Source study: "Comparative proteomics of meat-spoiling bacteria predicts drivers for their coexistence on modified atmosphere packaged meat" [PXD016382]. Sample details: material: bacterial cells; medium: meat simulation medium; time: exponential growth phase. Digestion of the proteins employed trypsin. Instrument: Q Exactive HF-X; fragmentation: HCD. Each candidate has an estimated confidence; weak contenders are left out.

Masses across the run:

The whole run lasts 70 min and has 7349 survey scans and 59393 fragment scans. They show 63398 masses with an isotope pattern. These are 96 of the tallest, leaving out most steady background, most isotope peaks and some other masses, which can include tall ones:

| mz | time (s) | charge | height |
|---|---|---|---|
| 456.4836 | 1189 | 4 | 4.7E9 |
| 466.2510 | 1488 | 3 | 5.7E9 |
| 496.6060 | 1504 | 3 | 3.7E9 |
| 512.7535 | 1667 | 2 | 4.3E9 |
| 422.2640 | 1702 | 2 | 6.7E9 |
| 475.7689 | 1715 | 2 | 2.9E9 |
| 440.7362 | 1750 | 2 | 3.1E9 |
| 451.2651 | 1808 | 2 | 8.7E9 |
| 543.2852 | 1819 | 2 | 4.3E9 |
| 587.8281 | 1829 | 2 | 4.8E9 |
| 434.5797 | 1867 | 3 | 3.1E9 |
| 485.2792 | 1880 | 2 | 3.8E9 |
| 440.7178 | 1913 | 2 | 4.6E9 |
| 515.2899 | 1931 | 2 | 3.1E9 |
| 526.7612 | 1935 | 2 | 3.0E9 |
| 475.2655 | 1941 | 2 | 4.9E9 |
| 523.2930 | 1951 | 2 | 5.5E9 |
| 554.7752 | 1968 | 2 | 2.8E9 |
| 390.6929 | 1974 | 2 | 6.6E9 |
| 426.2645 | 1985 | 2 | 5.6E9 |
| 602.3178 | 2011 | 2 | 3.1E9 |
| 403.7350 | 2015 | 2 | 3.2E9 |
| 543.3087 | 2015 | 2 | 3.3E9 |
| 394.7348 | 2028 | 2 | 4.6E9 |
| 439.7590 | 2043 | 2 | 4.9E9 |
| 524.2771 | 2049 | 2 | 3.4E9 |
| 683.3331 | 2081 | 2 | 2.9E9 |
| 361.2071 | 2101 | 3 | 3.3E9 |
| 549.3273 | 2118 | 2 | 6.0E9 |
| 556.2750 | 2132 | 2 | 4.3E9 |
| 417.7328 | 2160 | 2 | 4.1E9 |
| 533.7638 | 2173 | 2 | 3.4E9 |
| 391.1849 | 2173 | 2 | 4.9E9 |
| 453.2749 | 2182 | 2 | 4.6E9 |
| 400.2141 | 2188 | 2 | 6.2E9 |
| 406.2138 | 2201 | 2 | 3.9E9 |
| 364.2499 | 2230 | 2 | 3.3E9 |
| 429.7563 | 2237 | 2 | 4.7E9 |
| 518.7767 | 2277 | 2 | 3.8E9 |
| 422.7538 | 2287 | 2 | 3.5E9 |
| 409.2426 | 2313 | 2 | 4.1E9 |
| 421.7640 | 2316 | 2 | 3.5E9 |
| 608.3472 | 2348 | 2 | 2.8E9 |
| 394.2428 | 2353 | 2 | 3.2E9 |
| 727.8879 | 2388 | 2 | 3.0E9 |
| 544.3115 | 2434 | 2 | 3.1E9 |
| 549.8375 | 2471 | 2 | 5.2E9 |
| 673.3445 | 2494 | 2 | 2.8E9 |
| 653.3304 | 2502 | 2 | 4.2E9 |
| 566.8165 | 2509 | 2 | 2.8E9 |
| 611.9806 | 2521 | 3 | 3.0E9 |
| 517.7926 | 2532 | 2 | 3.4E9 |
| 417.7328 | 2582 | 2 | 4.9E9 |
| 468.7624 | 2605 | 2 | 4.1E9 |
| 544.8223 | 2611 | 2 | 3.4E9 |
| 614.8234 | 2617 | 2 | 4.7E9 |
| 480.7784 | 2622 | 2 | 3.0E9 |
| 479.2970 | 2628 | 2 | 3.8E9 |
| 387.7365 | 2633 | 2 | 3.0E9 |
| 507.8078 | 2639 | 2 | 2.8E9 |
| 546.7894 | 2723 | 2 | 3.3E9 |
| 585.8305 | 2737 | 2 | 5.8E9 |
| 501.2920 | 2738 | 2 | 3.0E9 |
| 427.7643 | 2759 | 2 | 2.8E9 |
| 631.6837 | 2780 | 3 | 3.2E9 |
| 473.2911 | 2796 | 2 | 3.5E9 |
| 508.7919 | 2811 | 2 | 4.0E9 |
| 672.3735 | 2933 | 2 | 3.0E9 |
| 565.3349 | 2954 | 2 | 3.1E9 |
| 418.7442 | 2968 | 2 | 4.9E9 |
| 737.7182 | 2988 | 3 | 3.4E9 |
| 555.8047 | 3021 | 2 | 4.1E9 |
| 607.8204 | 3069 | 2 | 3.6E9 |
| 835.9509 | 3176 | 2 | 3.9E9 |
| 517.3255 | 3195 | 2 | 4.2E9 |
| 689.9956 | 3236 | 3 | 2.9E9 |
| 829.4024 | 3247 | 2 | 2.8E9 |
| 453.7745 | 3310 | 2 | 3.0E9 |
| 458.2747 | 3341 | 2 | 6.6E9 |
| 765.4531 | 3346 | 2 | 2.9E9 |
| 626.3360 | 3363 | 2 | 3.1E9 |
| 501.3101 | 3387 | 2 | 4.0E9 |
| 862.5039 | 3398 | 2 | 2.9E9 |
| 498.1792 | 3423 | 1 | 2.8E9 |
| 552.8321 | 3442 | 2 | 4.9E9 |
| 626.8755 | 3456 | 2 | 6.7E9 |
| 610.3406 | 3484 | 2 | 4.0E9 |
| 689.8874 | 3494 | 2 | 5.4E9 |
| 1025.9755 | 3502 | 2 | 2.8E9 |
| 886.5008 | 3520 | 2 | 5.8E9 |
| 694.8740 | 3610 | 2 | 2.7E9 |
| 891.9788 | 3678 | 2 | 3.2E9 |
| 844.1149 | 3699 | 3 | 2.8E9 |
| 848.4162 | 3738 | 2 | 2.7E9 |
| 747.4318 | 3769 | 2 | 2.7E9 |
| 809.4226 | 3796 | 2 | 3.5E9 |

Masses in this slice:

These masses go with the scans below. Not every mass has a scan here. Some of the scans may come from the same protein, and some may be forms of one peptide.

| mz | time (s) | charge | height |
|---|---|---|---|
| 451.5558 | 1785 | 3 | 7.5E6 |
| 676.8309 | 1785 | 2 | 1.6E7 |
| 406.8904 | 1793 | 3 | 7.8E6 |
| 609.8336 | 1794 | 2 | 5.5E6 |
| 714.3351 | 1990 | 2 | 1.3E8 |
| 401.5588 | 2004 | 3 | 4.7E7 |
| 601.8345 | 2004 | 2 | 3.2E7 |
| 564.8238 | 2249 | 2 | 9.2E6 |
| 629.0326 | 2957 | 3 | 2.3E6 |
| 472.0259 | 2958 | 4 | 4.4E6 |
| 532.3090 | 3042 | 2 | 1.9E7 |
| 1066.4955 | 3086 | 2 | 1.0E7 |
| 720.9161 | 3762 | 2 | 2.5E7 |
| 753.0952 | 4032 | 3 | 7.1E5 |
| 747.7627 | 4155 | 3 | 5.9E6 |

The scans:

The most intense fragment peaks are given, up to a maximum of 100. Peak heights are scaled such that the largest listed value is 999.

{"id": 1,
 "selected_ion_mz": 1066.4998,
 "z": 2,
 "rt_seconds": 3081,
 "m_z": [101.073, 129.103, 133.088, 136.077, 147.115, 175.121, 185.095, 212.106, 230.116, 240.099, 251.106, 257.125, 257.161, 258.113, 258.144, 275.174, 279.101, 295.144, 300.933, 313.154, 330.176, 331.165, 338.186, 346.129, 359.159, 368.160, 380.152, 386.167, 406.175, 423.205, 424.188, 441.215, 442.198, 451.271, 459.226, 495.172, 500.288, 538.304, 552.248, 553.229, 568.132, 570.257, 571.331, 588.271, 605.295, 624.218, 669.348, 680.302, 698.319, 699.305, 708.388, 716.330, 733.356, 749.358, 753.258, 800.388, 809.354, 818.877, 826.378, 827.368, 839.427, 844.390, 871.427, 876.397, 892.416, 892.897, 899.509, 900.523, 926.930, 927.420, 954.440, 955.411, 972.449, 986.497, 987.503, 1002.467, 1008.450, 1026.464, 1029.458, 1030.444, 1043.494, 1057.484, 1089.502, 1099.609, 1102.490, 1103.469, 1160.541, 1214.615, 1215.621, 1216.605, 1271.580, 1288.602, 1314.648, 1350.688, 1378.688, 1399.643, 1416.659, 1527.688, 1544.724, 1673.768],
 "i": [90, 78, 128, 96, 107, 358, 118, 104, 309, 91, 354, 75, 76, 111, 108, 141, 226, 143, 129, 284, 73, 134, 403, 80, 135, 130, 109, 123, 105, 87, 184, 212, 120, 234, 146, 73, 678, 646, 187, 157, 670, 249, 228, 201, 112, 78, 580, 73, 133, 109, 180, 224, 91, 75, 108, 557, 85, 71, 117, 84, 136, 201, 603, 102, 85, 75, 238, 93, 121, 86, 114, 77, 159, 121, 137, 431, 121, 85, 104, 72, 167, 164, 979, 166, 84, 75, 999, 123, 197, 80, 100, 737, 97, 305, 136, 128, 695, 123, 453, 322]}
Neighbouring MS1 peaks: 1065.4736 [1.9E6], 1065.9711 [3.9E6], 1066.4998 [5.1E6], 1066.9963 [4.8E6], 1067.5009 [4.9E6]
Assignment: AGTTQEQQQASMAMMSLYR, 0.99
Marked peaks: 101.073 = a2 | 136.077 = Imm-Y | 175.121 = y1 | 212.106 = b3-H2O | 230.116 = b3 | 240.099 = internal QE-H2O | 258.113 = internal QE | 313.154 = b4-H2O | 331.165 = b4 | 338.186 = y2 | 359.159 = internal TQE | 441.215 = b5-H2O | 442.198 = b5-NH3 | 451.271 = y3 | 459.226 = b5 | 538.304 = y4 | 570.257 = b6-H2O | 588.271 = b6 | 669.348 = y5 | 698.319 = b7-H2O | 699.305 = b7-NH3 | 716.330 = b7 | 800.388 = y6 | 826.378 = b8-H2O | 827.368 = b8-NH3 | 844.390 = b8 | 871.427 = y7 | 892.416 = y15-H2O++ | 892.897 = y15-NH3++ | 954.440 = b9-H2O | 972.449 = b9 | 1002.467 = y8 | 1026.464 = b10-NH3 | 1043.494 = b10 | 1057.484 = precursor-H2O++ | 1089.502 = y9 | 1160.541 = y10 | 1271.580 = y11-NH3 | 1288.602 = y11 | 1399.643 = y12-NH3 | 1416.659 = y12 | 1527.688 = y13-NH3 | 1544.724 = y13 | 1673.768 = y14

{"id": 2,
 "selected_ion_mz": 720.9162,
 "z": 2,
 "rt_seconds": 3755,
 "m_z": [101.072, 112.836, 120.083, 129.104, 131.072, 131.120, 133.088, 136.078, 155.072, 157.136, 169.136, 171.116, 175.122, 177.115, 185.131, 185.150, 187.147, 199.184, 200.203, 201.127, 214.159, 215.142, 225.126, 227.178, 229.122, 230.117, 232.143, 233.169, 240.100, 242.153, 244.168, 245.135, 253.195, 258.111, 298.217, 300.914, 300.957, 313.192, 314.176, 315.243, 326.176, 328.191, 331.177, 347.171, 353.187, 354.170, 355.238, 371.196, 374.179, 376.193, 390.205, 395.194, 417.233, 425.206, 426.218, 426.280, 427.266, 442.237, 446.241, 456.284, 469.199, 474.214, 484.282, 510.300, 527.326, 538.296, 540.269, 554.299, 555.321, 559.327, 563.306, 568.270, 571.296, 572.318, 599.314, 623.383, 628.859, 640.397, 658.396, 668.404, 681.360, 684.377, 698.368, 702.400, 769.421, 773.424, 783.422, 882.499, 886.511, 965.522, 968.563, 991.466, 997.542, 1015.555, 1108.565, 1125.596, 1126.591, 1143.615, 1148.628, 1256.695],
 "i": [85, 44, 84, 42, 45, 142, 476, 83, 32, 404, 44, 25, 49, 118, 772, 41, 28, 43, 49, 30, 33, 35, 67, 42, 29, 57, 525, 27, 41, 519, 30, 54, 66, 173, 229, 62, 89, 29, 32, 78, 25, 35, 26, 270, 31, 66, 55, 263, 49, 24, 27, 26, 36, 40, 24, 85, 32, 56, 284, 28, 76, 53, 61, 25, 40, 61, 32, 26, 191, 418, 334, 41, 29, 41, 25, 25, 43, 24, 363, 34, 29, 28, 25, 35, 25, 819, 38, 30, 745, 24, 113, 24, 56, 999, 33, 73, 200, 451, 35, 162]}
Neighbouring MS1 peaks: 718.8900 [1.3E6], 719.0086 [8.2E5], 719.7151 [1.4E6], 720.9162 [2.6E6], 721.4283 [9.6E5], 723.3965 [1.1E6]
Assignment: ALLQEIDVLVDGR, 0.99
Marked peaks: 101.072 = Imm-Q | 157.136 = a2 | 175.122 = y1 | 185.131 = b2 | 199.184 = internal LL-CO | 201.127 = internal ID-CO | 214.159 = internal LQ-CO | 227.178 = internal LL | 229.122 = internal ID | 230.117 = internal QE-CO | 232.143 = y2 | 240.100 = internal QE-H2O | 242.153 = internal LQ | 258.111 = internal QE | 298.217 = b3 | 328.191 = internal IDV | 347.171 = y3 | 353.187 = internal LQE-H2O | 355.238 = internal LLQ | 371.196 = internal LQE | 426.280 = b4 | 446.241 = y4 | 484.282 = internal LLQE | 527.326 = a5 | 538.296 = b5-NH3 | 555.321 = b5 | 559.327 = y5 | 563.306 = y10-H2O++ | 628.859 = y11++ | 658.396 = y6 | 668.404 = b6 | 773.424 = y7 | 882.499 = b8 | 886.511 = y8 | 997.542 = y9-H2O | 1015.555 = y9 | 1125.596 = y10-H2O | 1126.591 = y10-NH3 | 1143.615 = y10 | 1256.695 = y11

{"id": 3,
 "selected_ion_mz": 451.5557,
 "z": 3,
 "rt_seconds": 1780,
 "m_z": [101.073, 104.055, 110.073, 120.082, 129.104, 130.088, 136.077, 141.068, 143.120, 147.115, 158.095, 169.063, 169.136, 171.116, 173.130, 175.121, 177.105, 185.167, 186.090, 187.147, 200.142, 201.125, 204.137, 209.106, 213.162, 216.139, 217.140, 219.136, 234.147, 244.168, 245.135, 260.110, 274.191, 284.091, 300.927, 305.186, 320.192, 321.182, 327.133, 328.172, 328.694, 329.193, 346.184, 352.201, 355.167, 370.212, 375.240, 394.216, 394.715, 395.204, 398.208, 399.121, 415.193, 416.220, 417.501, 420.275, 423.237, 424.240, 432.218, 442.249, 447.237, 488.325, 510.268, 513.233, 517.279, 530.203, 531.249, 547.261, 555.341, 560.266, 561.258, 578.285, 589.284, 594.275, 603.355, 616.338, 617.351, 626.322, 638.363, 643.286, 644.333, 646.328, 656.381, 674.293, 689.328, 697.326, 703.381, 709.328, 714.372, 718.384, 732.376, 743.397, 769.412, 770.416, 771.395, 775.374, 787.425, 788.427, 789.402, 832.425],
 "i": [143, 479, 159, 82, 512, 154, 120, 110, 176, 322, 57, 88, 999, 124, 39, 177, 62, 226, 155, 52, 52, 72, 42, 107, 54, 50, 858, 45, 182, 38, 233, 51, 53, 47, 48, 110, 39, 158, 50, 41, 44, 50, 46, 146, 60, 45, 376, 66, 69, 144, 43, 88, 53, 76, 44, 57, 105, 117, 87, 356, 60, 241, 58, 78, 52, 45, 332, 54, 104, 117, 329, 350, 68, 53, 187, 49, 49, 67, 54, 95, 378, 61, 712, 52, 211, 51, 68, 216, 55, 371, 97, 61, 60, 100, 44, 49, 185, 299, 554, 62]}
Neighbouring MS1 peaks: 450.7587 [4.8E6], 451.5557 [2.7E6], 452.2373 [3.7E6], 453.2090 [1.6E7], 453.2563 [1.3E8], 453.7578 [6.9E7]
Assignment: KTADDLMQESSK, 0.99
Marked peaks: 101.073 = Imm-Q | 104.055 = Imm-M | 129.104 = y1-H2O | 130.088 = y1-NH3 | 147.115 = y1 | 216.139 = y2-H2O | 234.147 = y2 | 321.182 = y3 | 355.167 = y6++ | 398.208 = b4-H2O | 416.220 = b4 | 432.218 = y4-H2O | 513.233 = b5-H2O | 531.249 = b5 | 560.266 = b10++ | 561.258 = y5-NH3 | 578.285 = y5 | 616.338 = a6 | 626.322 = b6-H2O | 644.333 = b6 | 709.328 = y6 | 775.374 = b7
Likely also present: LMTIHASK/2 at m/z 450.76, with 245.135 = b2 | 305.186 = y3 | 346.184 = b3 | 442.249 = y4 | 656.381 = y6 | 787.425 = y7

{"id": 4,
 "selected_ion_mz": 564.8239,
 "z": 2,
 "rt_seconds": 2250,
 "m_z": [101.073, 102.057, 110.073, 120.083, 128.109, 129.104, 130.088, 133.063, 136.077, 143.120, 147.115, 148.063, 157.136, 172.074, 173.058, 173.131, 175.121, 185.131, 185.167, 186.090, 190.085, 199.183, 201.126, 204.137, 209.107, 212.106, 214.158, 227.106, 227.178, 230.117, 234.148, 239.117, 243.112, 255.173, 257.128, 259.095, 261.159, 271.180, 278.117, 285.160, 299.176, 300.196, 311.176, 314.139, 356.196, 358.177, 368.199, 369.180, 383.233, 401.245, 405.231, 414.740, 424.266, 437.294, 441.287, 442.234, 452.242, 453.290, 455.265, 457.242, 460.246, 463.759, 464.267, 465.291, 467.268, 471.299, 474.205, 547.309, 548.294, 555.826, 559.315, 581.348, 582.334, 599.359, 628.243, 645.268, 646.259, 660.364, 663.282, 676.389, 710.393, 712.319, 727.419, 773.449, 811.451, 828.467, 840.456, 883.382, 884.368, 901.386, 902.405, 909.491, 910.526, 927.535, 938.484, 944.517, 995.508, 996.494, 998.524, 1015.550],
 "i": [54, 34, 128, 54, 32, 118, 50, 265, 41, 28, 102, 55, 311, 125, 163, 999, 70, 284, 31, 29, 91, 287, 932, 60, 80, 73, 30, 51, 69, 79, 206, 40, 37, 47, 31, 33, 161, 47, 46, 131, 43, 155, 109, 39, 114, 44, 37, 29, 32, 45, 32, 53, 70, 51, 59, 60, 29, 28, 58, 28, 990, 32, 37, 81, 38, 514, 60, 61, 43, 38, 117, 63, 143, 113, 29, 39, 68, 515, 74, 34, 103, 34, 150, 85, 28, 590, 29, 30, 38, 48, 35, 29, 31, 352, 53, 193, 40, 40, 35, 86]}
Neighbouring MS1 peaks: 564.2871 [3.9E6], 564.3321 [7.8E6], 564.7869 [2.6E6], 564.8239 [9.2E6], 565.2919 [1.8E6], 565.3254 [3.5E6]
Assignment: LANGITVPESK, 0.99
Marked peaks: 102.057 = Imm-E | 129.104 = y1-H2O | 130.088 = y1-NH3 | 147.115 = y1 | 157.136 = a2 | 185.131 = b2 | 234.148 = y2 | 243.112 = internal ANG | 271.180 = a3 | 285.160 = internal NGI | 299.176 = b3 | 314.139 = internal PES | 356.196 = b4 | 442.234 = y4-H2O | 460.246 = y4 | 463.759 = y9-H2O++ | 559.315 = y5 | 660.364 = y6 | 773.449 = y7 | 944.517 = y9 | 998.524 = y10-NH3 | 1015.550 = y10

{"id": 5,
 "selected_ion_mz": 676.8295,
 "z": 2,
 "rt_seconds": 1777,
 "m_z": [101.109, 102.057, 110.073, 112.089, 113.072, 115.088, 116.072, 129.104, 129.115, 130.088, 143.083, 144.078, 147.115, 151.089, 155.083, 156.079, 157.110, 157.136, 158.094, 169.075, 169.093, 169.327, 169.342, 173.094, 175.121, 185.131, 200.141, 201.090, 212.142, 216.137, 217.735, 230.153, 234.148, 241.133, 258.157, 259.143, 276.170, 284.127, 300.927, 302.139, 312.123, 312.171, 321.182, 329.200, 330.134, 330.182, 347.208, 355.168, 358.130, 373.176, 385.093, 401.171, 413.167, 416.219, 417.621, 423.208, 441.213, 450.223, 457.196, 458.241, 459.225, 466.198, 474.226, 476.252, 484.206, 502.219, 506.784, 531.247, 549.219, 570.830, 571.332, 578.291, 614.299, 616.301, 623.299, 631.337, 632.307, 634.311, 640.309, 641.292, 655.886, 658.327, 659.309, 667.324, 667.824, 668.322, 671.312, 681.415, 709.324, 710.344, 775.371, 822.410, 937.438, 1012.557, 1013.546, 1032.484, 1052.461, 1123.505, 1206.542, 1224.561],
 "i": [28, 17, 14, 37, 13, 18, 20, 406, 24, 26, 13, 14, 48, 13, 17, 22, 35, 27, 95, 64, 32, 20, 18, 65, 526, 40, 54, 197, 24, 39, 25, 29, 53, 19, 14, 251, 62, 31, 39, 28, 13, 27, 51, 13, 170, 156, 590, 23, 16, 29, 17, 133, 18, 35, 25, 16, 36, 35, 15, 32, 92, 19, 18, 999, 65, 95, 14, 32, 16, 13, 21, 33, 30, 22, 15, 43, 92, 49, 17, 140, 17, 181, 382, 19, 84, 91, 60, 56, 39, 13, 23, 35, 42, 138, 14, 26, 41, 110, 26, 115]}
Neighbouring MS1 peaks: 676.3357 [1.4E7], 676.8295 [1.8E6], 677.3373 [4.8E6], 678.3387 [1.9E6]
Same neutral mass as scan 3, in a different charge state and at about the same time. Recurring here: scan 3's b5, b7, y1, y2, y3, y5, y6 and y6++.
Assignment: KTADDLMQESSK, 0.90
Marked peaks: 101.109 = a1 | 102.057 = Imm-E | 129.104 = y1-H2O | 130.088 = y1-NH3 | 147.115 = y1 | 212.142 = b2-H2O | 216.137 = y2-H2O | 230.153 = b2 | 234.148 = y2 | 321.182 = y3 | 355.168 = y6++ | 416.219 = b4 | 450.223 = y4 | 531.247 = b5 | 578.291 = y5 | 667.824 = precursor-H2O++ | 668.322 = precursor-NH3++ | 709.324 = y6 | 775.371 = b7 | 822.410 = y7 | 937.438 = y8 | 1032.484 = b9 | 1052.461 = y9 | 1123.505 = y10 | 1206.542 = b11 | 1224.561 = y11

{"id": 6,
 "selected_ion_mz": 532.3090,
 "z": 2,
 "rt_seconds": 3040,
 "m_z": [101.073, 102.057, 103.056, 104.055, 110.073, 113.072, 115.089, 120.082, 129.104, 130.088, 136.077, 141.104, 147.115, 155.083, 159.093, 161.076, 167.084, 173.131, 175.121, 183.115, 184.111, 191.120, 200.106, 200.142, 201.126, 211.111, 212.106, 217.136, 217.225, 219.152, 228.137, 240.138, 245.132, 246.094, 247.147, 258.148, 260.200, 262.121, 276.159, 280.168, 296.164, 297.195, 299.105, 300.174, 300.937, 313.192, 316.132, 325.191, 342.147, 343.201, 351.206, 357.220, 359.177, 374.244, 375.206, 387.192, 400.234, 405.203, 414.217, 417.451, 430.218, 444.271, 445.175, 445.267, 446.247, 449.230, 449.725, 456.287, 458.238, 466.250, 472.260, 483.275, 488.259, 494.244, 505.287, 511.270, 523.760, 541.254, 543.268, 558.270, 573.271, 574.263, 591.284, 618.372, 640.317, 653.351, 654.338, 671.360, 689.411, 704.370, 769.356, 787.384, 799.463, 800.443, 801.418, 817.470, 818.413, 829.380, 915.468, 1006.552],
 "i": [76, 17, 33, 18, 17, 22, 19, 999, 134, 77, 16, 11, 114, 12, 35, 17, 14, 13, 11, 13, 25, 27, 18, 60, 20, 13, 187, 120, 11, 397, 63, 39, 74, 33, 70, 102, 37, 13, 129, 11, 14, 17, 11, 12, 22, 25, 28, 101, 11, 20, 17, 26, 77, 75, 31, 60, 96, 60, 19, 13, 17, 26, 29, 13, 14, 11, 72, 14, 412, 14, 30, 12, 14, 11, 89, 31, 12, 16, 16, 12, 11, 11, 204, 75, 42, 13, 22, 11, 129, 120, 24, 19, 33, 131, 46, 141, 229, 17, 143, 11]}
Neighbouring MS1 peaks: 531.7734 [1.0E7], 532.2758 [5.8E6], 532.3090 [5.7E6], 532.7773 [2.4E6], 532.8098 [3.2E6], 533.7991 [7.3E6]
Assignment: FVQALMNLK, 0.99
Marked peaks: 101.073 = Imm-Q | 104.055 = Imm-M | 120.082 = Imm-F | 129.104 = y1-H2O | 130.088 = y1-NH3 | 147.115 = y1 | 219.152 = a2 | 247.147 = b2 | 260.200 = y2 | 313.192 = internal QAL | 357.220 = y3-NH3 | 374.244 = y3 | 375.206 = b3 | 430.218 = internal ALMN | 446.247 = b4 | 488.259 = y4-NH3 | 505.287 = y4 | 618.372 = y5 | 689.411 = y6 | 787.384 = b7-NH3 | 800.443 = y7-NH3 | 817.470 = y7
Likely also present: FPNIWEEK/2 at m/z 531.77, with 245.132 = b2 | 276.159 = y2 | 359.177 = b3 | 405.203 = y3 | 472.260 = b4 | 591.284 = y4 | 704.370 = y5 | 818.413 = y6 | 915.468 = y7

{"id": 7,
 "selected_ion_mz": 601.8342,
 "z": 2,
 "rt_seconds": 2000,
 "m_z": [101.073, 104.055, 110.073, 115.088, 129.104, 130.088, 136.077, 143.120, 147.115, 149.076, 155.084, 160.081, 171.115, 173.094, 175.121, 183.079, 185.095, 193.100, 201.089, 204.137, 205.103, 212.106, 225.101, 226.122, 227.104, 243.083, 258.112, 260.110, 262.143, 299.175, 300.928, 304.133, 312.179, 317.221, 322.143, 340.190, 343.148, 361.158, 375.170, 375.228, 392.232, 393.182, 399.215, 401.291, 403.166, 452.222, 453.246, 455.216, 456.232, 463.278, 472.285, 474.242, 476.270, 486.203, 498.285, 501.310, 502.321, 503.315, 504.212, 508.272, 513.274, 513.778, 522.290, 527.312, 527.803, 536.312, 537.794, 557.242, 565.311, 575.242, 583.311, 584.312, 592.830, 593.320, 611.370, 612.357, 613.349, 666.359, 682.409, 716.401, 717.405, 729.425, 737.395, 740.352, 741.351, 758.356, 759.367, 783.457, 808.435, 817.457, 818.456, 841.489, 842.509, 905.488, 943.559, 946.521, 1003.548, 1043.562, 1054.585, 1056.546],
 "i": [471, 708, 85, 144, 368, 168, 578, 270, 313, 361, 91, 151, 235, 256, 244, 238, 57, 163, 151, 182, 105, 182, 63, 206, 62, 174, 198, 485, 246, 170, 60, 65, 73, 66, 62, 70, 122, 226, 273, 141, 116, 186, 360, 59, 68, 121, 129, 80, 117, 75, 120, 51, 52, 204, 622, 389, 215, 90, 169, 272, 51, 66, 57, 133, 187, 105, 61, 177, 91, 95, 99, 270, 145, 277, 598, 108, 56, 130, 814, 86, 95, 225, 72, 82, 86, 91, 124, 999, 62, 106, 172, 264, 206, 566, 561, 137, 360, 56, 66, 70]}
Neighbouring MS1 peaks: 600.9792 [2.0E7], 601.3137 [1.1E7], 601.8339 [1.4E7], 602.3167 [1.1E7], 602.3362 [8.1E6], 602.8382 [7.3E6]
Assignment: MQTLKPEIDK, 0.99
Marked peaks: 101.073 = Imm-Q | 104.055 = Imm-M | 129.104 = y1-H2O | 130.088 = y1-NH3 | 147.115 = y1 | 243.083 = b2-NH3 | 260.110 = b2 | 262.143 = y2 | 340.190 = internal PEI | 343.148 = b3-H2O | 361.158 = b3 | 375.228 = y3 | 455.216 = internal PEID | 456.232 = b4-H2O | 463.278 = y8-H2O++ | 472.285 = y8++ | 474.242 = b4 | 527.312 = y9-H2O++ | 527.803 = y9-NH3++ | 536.312 = y9++ | 583.311 = y5-H2O | 592.830 = precursor-H2O++ | 593.320 = precursor-NH3++ | 729.425 = y6 | 842.509 = y7 | 943.559 = y8 | 1054.585 = y9-NH3 | 1056.546 = b9
Likely also present: EAGYTAIVSHR/2 at m/z 602.32, with 175.121 = y1 | 201.089 = b2 | 258.112 = b3 | 312.179 = y2 | 399.215 = y3 | 498.285 = y4 | 611.370 = y5 | 682.409 = y6 | 783.457 = y7 | 946.521 = y8 | 1003.548 = y9

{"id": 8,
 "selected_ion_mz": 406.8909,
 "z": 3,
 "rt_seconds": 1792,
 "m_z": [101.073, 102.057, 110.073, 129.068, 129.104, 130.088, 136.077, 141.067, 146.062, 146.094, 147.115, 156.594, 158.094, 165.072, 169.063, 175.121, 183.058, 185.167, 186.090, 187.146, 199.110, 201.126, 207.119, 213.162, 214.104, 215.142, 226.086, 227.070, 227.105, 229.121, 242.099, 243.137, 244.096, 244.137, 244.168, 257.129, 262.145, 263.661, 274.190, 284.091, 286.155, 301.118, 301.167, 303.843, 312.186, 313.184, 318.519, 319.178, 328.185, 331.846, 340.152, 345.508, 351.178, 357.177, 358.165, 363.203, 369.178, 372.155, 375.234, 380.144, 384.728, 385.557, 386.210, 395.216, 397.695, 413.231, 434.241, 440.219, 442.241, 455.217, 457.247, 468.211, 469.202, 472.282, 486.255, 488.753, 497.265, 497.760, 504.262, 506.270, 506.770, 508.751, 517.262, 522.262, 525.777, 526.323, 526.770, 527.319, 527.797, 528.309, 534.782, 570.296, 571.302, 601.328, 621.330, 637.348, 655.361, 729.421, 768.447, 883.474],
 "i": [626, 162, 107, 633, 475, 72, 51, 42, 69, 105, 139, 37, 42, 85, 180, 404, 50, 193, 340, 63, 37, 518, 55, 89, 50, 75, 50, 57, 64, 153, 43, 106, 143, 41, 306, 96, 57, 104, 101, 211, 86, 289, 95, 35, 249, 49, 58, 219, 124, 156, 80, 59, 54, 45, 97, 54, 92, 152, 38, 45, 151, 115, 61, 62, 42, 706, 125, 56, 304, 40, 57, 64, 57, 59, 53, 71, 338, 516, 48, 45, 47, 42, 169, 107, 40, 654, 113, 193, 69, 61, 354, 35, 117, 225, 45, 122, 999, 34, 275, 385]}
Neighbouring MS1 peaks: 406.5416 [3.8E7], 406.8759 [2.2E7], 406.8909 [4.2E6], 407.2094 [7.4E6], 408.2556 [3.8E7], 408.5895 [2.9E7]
Compared with scan 7, the neutral mass is about 16.00 Da heavier. The peaks in common include scan 7's y1, y2, y6 and y8++.
Assignment: M[+15.9949]QTLKPEIDK, 0.90
Marked peaks: 101.073 = Imm-Q | 102.057 = Imm-E | 129.104 = y1-H2O | 130.088 = y1-NH3 | 147.115 = y1 | 262.145 = y2 | 301.167 = y5++ | 385.557 = precursor-CH4SO+++ | 472.282 = y8++ | 527.797 = y9-NH3++ | 601.328 = y5 | 729.421 = y6

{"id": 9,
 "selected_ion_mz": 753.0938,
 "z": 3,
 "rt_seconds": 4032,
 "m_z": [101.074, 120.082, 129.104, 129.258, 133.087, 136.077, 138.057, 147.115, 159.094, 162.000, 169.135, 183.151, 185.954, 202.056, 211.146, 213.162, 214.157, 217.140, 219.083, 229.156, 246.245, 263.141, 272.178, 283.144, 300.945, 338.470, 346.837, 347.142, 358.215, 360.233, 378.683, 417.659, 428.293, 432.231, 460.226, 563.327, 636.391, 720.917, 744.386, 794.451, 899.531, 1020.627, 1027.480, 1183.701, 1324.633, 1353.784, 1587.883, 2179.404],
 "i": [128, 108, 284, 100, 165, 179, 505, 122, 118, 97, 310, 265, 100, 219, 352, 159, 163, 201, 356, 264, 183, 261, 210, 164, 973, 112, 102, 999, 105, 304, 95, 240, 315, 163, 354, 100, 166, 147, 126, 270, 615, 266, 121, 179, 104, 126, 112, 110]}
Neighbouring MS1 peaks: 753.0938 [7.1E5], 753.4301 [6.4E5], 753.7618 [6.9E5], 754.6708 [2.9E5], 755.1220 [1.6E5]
Assignment: AM[+15.9949]QLPIFSGLYSAILHAPALK, 0.99
Marked peaks: 120.082 = Imm-F | 129.104 = y1-H2O | 136.077 = Imm-Y | 147.115 = y1 | 219.083 = b2 | 283.144 = b3-CH4SO | 347.142 = b3 | 358.215 = internal PIF | 428.293 = y4 | 432.231 = a4 | 460.226 = b4 | 636.391 = y6 | 720.917 = y14++ | 794.451 = y15++ | 899.531 = y17++ | 1020.627 = y10 | 1183.701 = y11 | 1353.784 = y13 | 1587.883 = y15

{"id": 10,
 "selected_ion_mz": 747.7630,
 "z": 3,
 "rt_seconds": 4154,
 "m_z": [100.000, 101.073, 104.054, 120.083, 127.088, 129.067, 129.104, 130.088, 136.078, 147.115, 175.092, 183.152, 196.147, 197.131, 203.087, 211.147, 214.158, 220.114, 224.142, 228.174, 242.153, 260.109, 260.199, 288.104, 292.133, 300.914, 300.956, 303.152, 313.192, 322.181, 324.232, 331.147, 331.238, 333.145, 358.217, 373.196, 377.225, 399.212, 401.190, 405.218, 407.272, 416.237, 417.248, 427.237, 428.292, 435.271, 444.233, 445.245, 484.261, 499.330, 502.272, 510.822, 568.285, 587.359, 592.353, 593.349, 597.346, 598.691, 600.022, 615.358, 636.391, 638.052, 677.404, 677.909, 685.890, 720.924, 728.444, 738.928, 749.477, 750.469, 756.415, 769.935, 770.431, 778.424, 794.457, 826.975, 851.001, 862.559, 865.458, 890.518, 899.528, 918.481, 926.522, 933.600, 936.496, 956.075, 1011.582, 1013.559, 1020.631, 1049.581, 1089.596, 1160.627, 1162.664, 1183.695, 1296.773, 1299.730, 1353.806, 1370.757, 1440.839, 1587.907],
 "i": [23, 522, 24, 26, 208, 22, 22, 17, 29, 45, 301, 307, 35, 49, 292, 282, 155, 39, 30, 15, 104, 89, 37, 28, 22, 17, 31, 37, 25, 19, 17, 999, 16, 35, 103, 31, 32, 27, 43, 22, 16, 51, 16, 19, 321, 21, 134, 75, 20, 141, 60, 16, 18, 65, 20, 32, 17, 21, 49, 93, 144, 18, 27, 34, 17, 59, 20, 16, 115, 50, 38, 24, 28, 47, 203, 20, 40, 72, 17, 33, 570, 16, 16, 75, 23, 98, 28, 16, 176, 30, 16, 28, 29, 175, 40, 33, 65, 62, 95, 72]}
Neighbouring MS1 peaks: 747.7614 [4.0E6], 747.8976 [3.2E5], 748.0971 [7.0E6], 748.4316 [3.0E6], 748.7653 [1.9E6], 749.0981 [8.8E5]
Relative to scan 9, this peptide measures about 15.99 Da lighter. Shared peaks include scan 9's y6, y10, y11, y13, y14++, y15, y15++ and y17++. Shifted by that mass: that scan's b2 to 203.087, b3 to 331.147, b4 to 444.233.
Assignment: AMQLPIFSGLYSAILHAPALK, 0.99
Marked peaks: 101.073 = Imm-Q | 104.054 = Imm-M | 120.083 = Imm-F | 129.104 = y1-H2O | 130.088 = y1-NH3 | 136.078 = Imm-Y | 147.115 = y1 | 175.092 = a2 | 183.152 = internal LP-CO | 203.087 = b2 | 211.147 = internal LP | 214.158 = internal QL-CO | 242.153 = internal QL | 260.109 = internal MQ | 260.199 = y2 | 292.133 = internal FSG | 303.152 = a3 | 324.232 = internal LPI | 331.147 = b3 | 331.238 = y3 | 358.217 = internal PIF | 373.196 = internal MQL | 405.218 = internal IFSG | 416.237 = a4 | 428.292 = y4 | 444.233 = b4 | 499.330 = y5 | 502.272 = internal PIFSG | 510.822 = y10++ | 592.353 = y11++ | 615.358 = internal PIFSGL | 636.391 = y6 | 677.404 = y13++ | 677.909 = y13++ 13C | 720.924 = y14++ | 749.477 = y7 | 794.457 = y15++ | 851.001 = y16++ | 862.559 = y8 | 890.518 = y17-H2O++ | 899.528 = y17++ | 933.600 = y9 | 956.075 = y18++ | 1011.582 = y19-NH3++ | 1020.631 = y10 | 1183.695 = y11 | 1296.773 = y12 | 1353.806 = y13 | 1440.839 = y14 | 1587.907 = y15

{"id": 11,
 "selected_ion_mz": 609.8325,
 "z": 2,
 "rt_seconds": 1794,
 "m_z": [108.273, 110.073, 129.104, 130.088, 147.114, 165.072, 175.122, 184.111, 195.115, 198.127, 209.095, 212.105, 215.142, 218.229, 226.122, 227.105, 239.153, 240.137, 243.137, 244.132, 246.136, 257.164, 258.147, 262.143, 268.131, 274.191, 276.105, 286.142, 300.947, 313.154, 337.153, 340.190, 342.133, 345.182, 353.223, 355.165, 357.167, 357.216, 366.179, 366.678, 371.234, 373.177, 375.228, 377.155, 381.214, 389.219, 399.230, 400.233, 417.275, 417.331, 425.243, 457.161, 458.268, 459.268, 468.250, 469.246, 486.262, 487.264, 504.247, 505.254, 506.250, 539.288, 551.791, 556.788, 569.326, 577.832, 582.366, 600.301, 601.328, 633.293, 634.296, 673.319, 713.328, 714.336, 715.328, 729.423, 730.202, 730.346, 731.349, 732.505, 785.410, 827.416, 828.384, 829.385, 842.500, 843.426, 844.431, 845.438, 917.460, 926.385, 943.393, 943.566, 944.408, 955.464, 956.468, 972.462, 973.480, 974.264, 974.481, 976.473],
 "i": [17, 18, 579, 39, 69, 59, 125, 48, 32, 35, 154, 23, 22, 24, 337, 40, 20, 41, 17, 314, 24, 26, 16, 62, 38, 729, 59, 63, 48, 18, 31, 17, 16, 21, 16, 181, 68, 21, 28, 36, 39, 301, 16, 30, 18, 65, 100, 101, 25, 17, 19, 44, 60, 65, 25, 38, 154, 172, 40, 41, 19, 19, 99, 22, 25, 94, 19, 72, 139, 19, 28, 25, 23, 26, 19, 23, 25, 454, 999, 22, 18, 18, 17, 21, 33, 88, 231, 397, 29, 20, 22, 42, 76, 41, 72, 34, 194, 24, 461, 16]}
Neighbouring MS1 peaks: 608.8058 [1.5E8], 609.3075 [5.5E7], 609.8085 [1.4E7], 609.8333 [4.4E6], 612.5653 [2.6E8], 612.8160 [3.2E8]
The same neutral mass as scan 8, at another charge and at about the same time. Recurring here: that scan's y1, y2, y5 and y6.
Assignment: M[+15.9949]QTLKPEIDK, 0.90
Marked peaks: 129.104 = y1-H2O | 130.088 = y1-NH3 | 147.114 = y1 | 212.105 = b2-CH4SO | 244.132 = y2-H2O | 262.143 = y2 | 276.105 = b2 | 313.154 = b3-CH4SO | 357.216 = y3-H2O | 375.228 = y3 | 377.155 = b3 | 486.262 = y4-H2O | 577.832 = precursor-CH4SO++ | 601.328 = y5 | 729.423 = y6 | 827.416 = b7-NH3 | 842.500 = y7 | 844.431 = b7 | 943.566 = y8

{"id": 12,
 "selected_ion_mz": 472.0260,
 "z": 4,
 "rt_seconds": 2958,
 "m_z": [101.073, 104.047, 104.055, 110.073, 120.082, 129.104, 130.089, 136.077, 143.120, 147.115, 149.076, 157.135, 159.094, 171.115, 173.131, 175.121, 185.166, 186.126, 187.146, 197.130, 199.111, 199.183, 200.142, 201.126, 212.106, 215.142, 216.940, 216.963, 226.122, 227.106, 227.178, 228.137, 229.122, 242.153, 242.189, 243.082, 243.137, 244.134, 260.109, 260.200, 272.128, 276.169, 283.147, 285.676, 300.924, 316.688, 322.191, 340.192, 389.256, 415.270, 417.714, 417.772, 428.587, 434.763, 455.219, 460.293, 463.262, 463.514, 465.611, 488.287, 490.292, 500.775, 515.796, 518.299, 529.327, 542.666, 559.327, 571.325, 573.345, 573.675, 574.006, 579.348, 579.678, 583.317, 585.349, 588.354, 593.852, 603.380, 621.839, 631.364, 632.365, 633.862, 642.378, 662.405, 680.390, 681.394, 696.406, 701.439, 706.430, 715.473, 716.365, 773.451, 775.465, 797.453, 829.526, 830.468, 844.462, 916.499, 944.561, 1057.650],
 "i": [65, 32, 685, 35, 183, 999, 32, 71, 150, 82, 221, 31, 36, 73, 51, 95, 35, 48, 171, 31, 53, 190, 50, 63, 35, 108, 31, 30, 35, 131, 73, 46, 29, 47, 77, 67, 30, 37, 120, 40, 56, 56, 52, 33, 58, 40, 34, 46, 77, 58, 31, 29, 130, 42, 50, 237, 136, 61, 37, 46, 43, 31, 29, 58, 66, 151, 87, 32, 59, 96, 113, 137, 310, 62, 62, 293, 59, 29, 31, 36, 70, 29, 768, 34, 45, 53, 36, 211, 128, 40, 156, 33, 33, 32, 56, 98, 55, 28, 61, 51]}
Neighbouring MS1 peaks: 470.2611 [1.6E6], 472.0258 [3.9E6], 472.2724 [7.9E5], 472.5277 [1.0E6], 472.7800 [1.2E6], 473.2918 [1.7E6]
Against scan 7, the neutral mass is about 682.42 Da heavier. Recurring here: that scan's b2. Moved by the same mass: that scan's y1 to 829.526 (y7 here), y2 to 944.561 (y8 here), y3 to 1057.650 (y9 here).
Assignment: MQTLKPEIDKLQALTR, 0.99
Marked peaks: 101.073 = Imm-Q | 104.055 = Imm-M | 175.121 = y1 | 186.126 = y3-H2O++ | 243.082 = b2-NH3 | 260.109 = b2 | 276.169 = y2 | 285.676 = y5-H2O++ | 340.192 = internal PEI | 389.256 = y3 | 415.270 = y7++ | 428.587 = y11+++ | 455.219 = internal PEID | 460.293 = y4 | 529.327 = y9++ | 542.666 = y14+++ | 571.325 = y5-NH3 | 583.317 = internal PEIDK | 585.349 = y15+++ | 588.354 = y5 | 593.852 = y10++ | 633.862 = y11-NH3++ | 642.378 = y11++ | 696.406 = internal PEIDKL | 701.439 = y6 | 706.430 = y12++ | 829.526 = y7 | 944.561 = y8 | 1057.650 = y9

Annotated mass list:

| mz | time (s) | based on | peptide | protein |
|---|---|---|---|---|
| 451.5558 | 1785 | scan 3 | KTADDLMQESSK | yidC |
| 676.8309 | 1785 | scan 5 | KTADDLMQESSK | yidC |
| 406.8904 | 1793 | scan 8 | M[+15.9949]QTLKPEIDK | yidC |
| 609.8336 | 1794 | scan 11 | M[+15.9949]QTLKPEIDK | yidC |
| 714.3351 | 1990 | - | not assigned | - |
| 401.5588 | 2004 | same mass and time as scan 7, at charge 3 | MQTLKPEIDK | yidC |
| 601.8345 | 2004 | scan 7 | MQTLKPEIDK | yidC |
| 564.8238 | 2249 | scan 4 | LANGITVPESK | Anaerobic ribonucleoside-triphosphate reductase-activating protein (A0ABP2BAG9) |
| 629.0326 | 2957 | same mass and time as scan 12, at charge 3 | MQTLKPEIDKLQALTR | yidC |
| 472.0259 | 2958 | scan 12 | MQTLKPEIDKLQALTR | yidC |
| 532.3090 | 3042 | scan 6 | FVQALMNLK | Anaerobic ribonucleoside-triphosphate reductase-activating protein (A0ABP2BAG9) |
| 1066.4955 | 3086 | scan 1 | AGTTQEQQQASMAMMSLYR | yidC |
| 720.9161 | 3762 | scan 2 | ALLQEIDVLVDGR | Anaerobic ribonucleoside-triphosphate reductase-activating protein (A0ABP2BAG9) |
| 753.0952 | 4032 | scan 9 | AM[+15.9949]QLPIFSGLYSAILHAPALK | yidC |
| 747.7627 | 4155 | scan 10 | AMQLPIFSGLYSAILHAPALK | yidC |

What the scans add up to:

- Scans 1, 3, 5, 7, 8, 9, 10, 11 and 12: 5 peptides of Inner membrane protein translocase component YidC, OxaA protein (yidC, A0A9Q3SXJ5). These scans cover residues 88-103, 105-123, 139-159 and 261-272 of its 305 residues.
- Scans 2, 4 and 6: 3 peptides of Anaerobic ribonucleoside-triphosphate reductase-activating protein (C122C_1350, A0ABP2BAG9). These scans cover residues 5-15 and 142-163 of its 195 residues.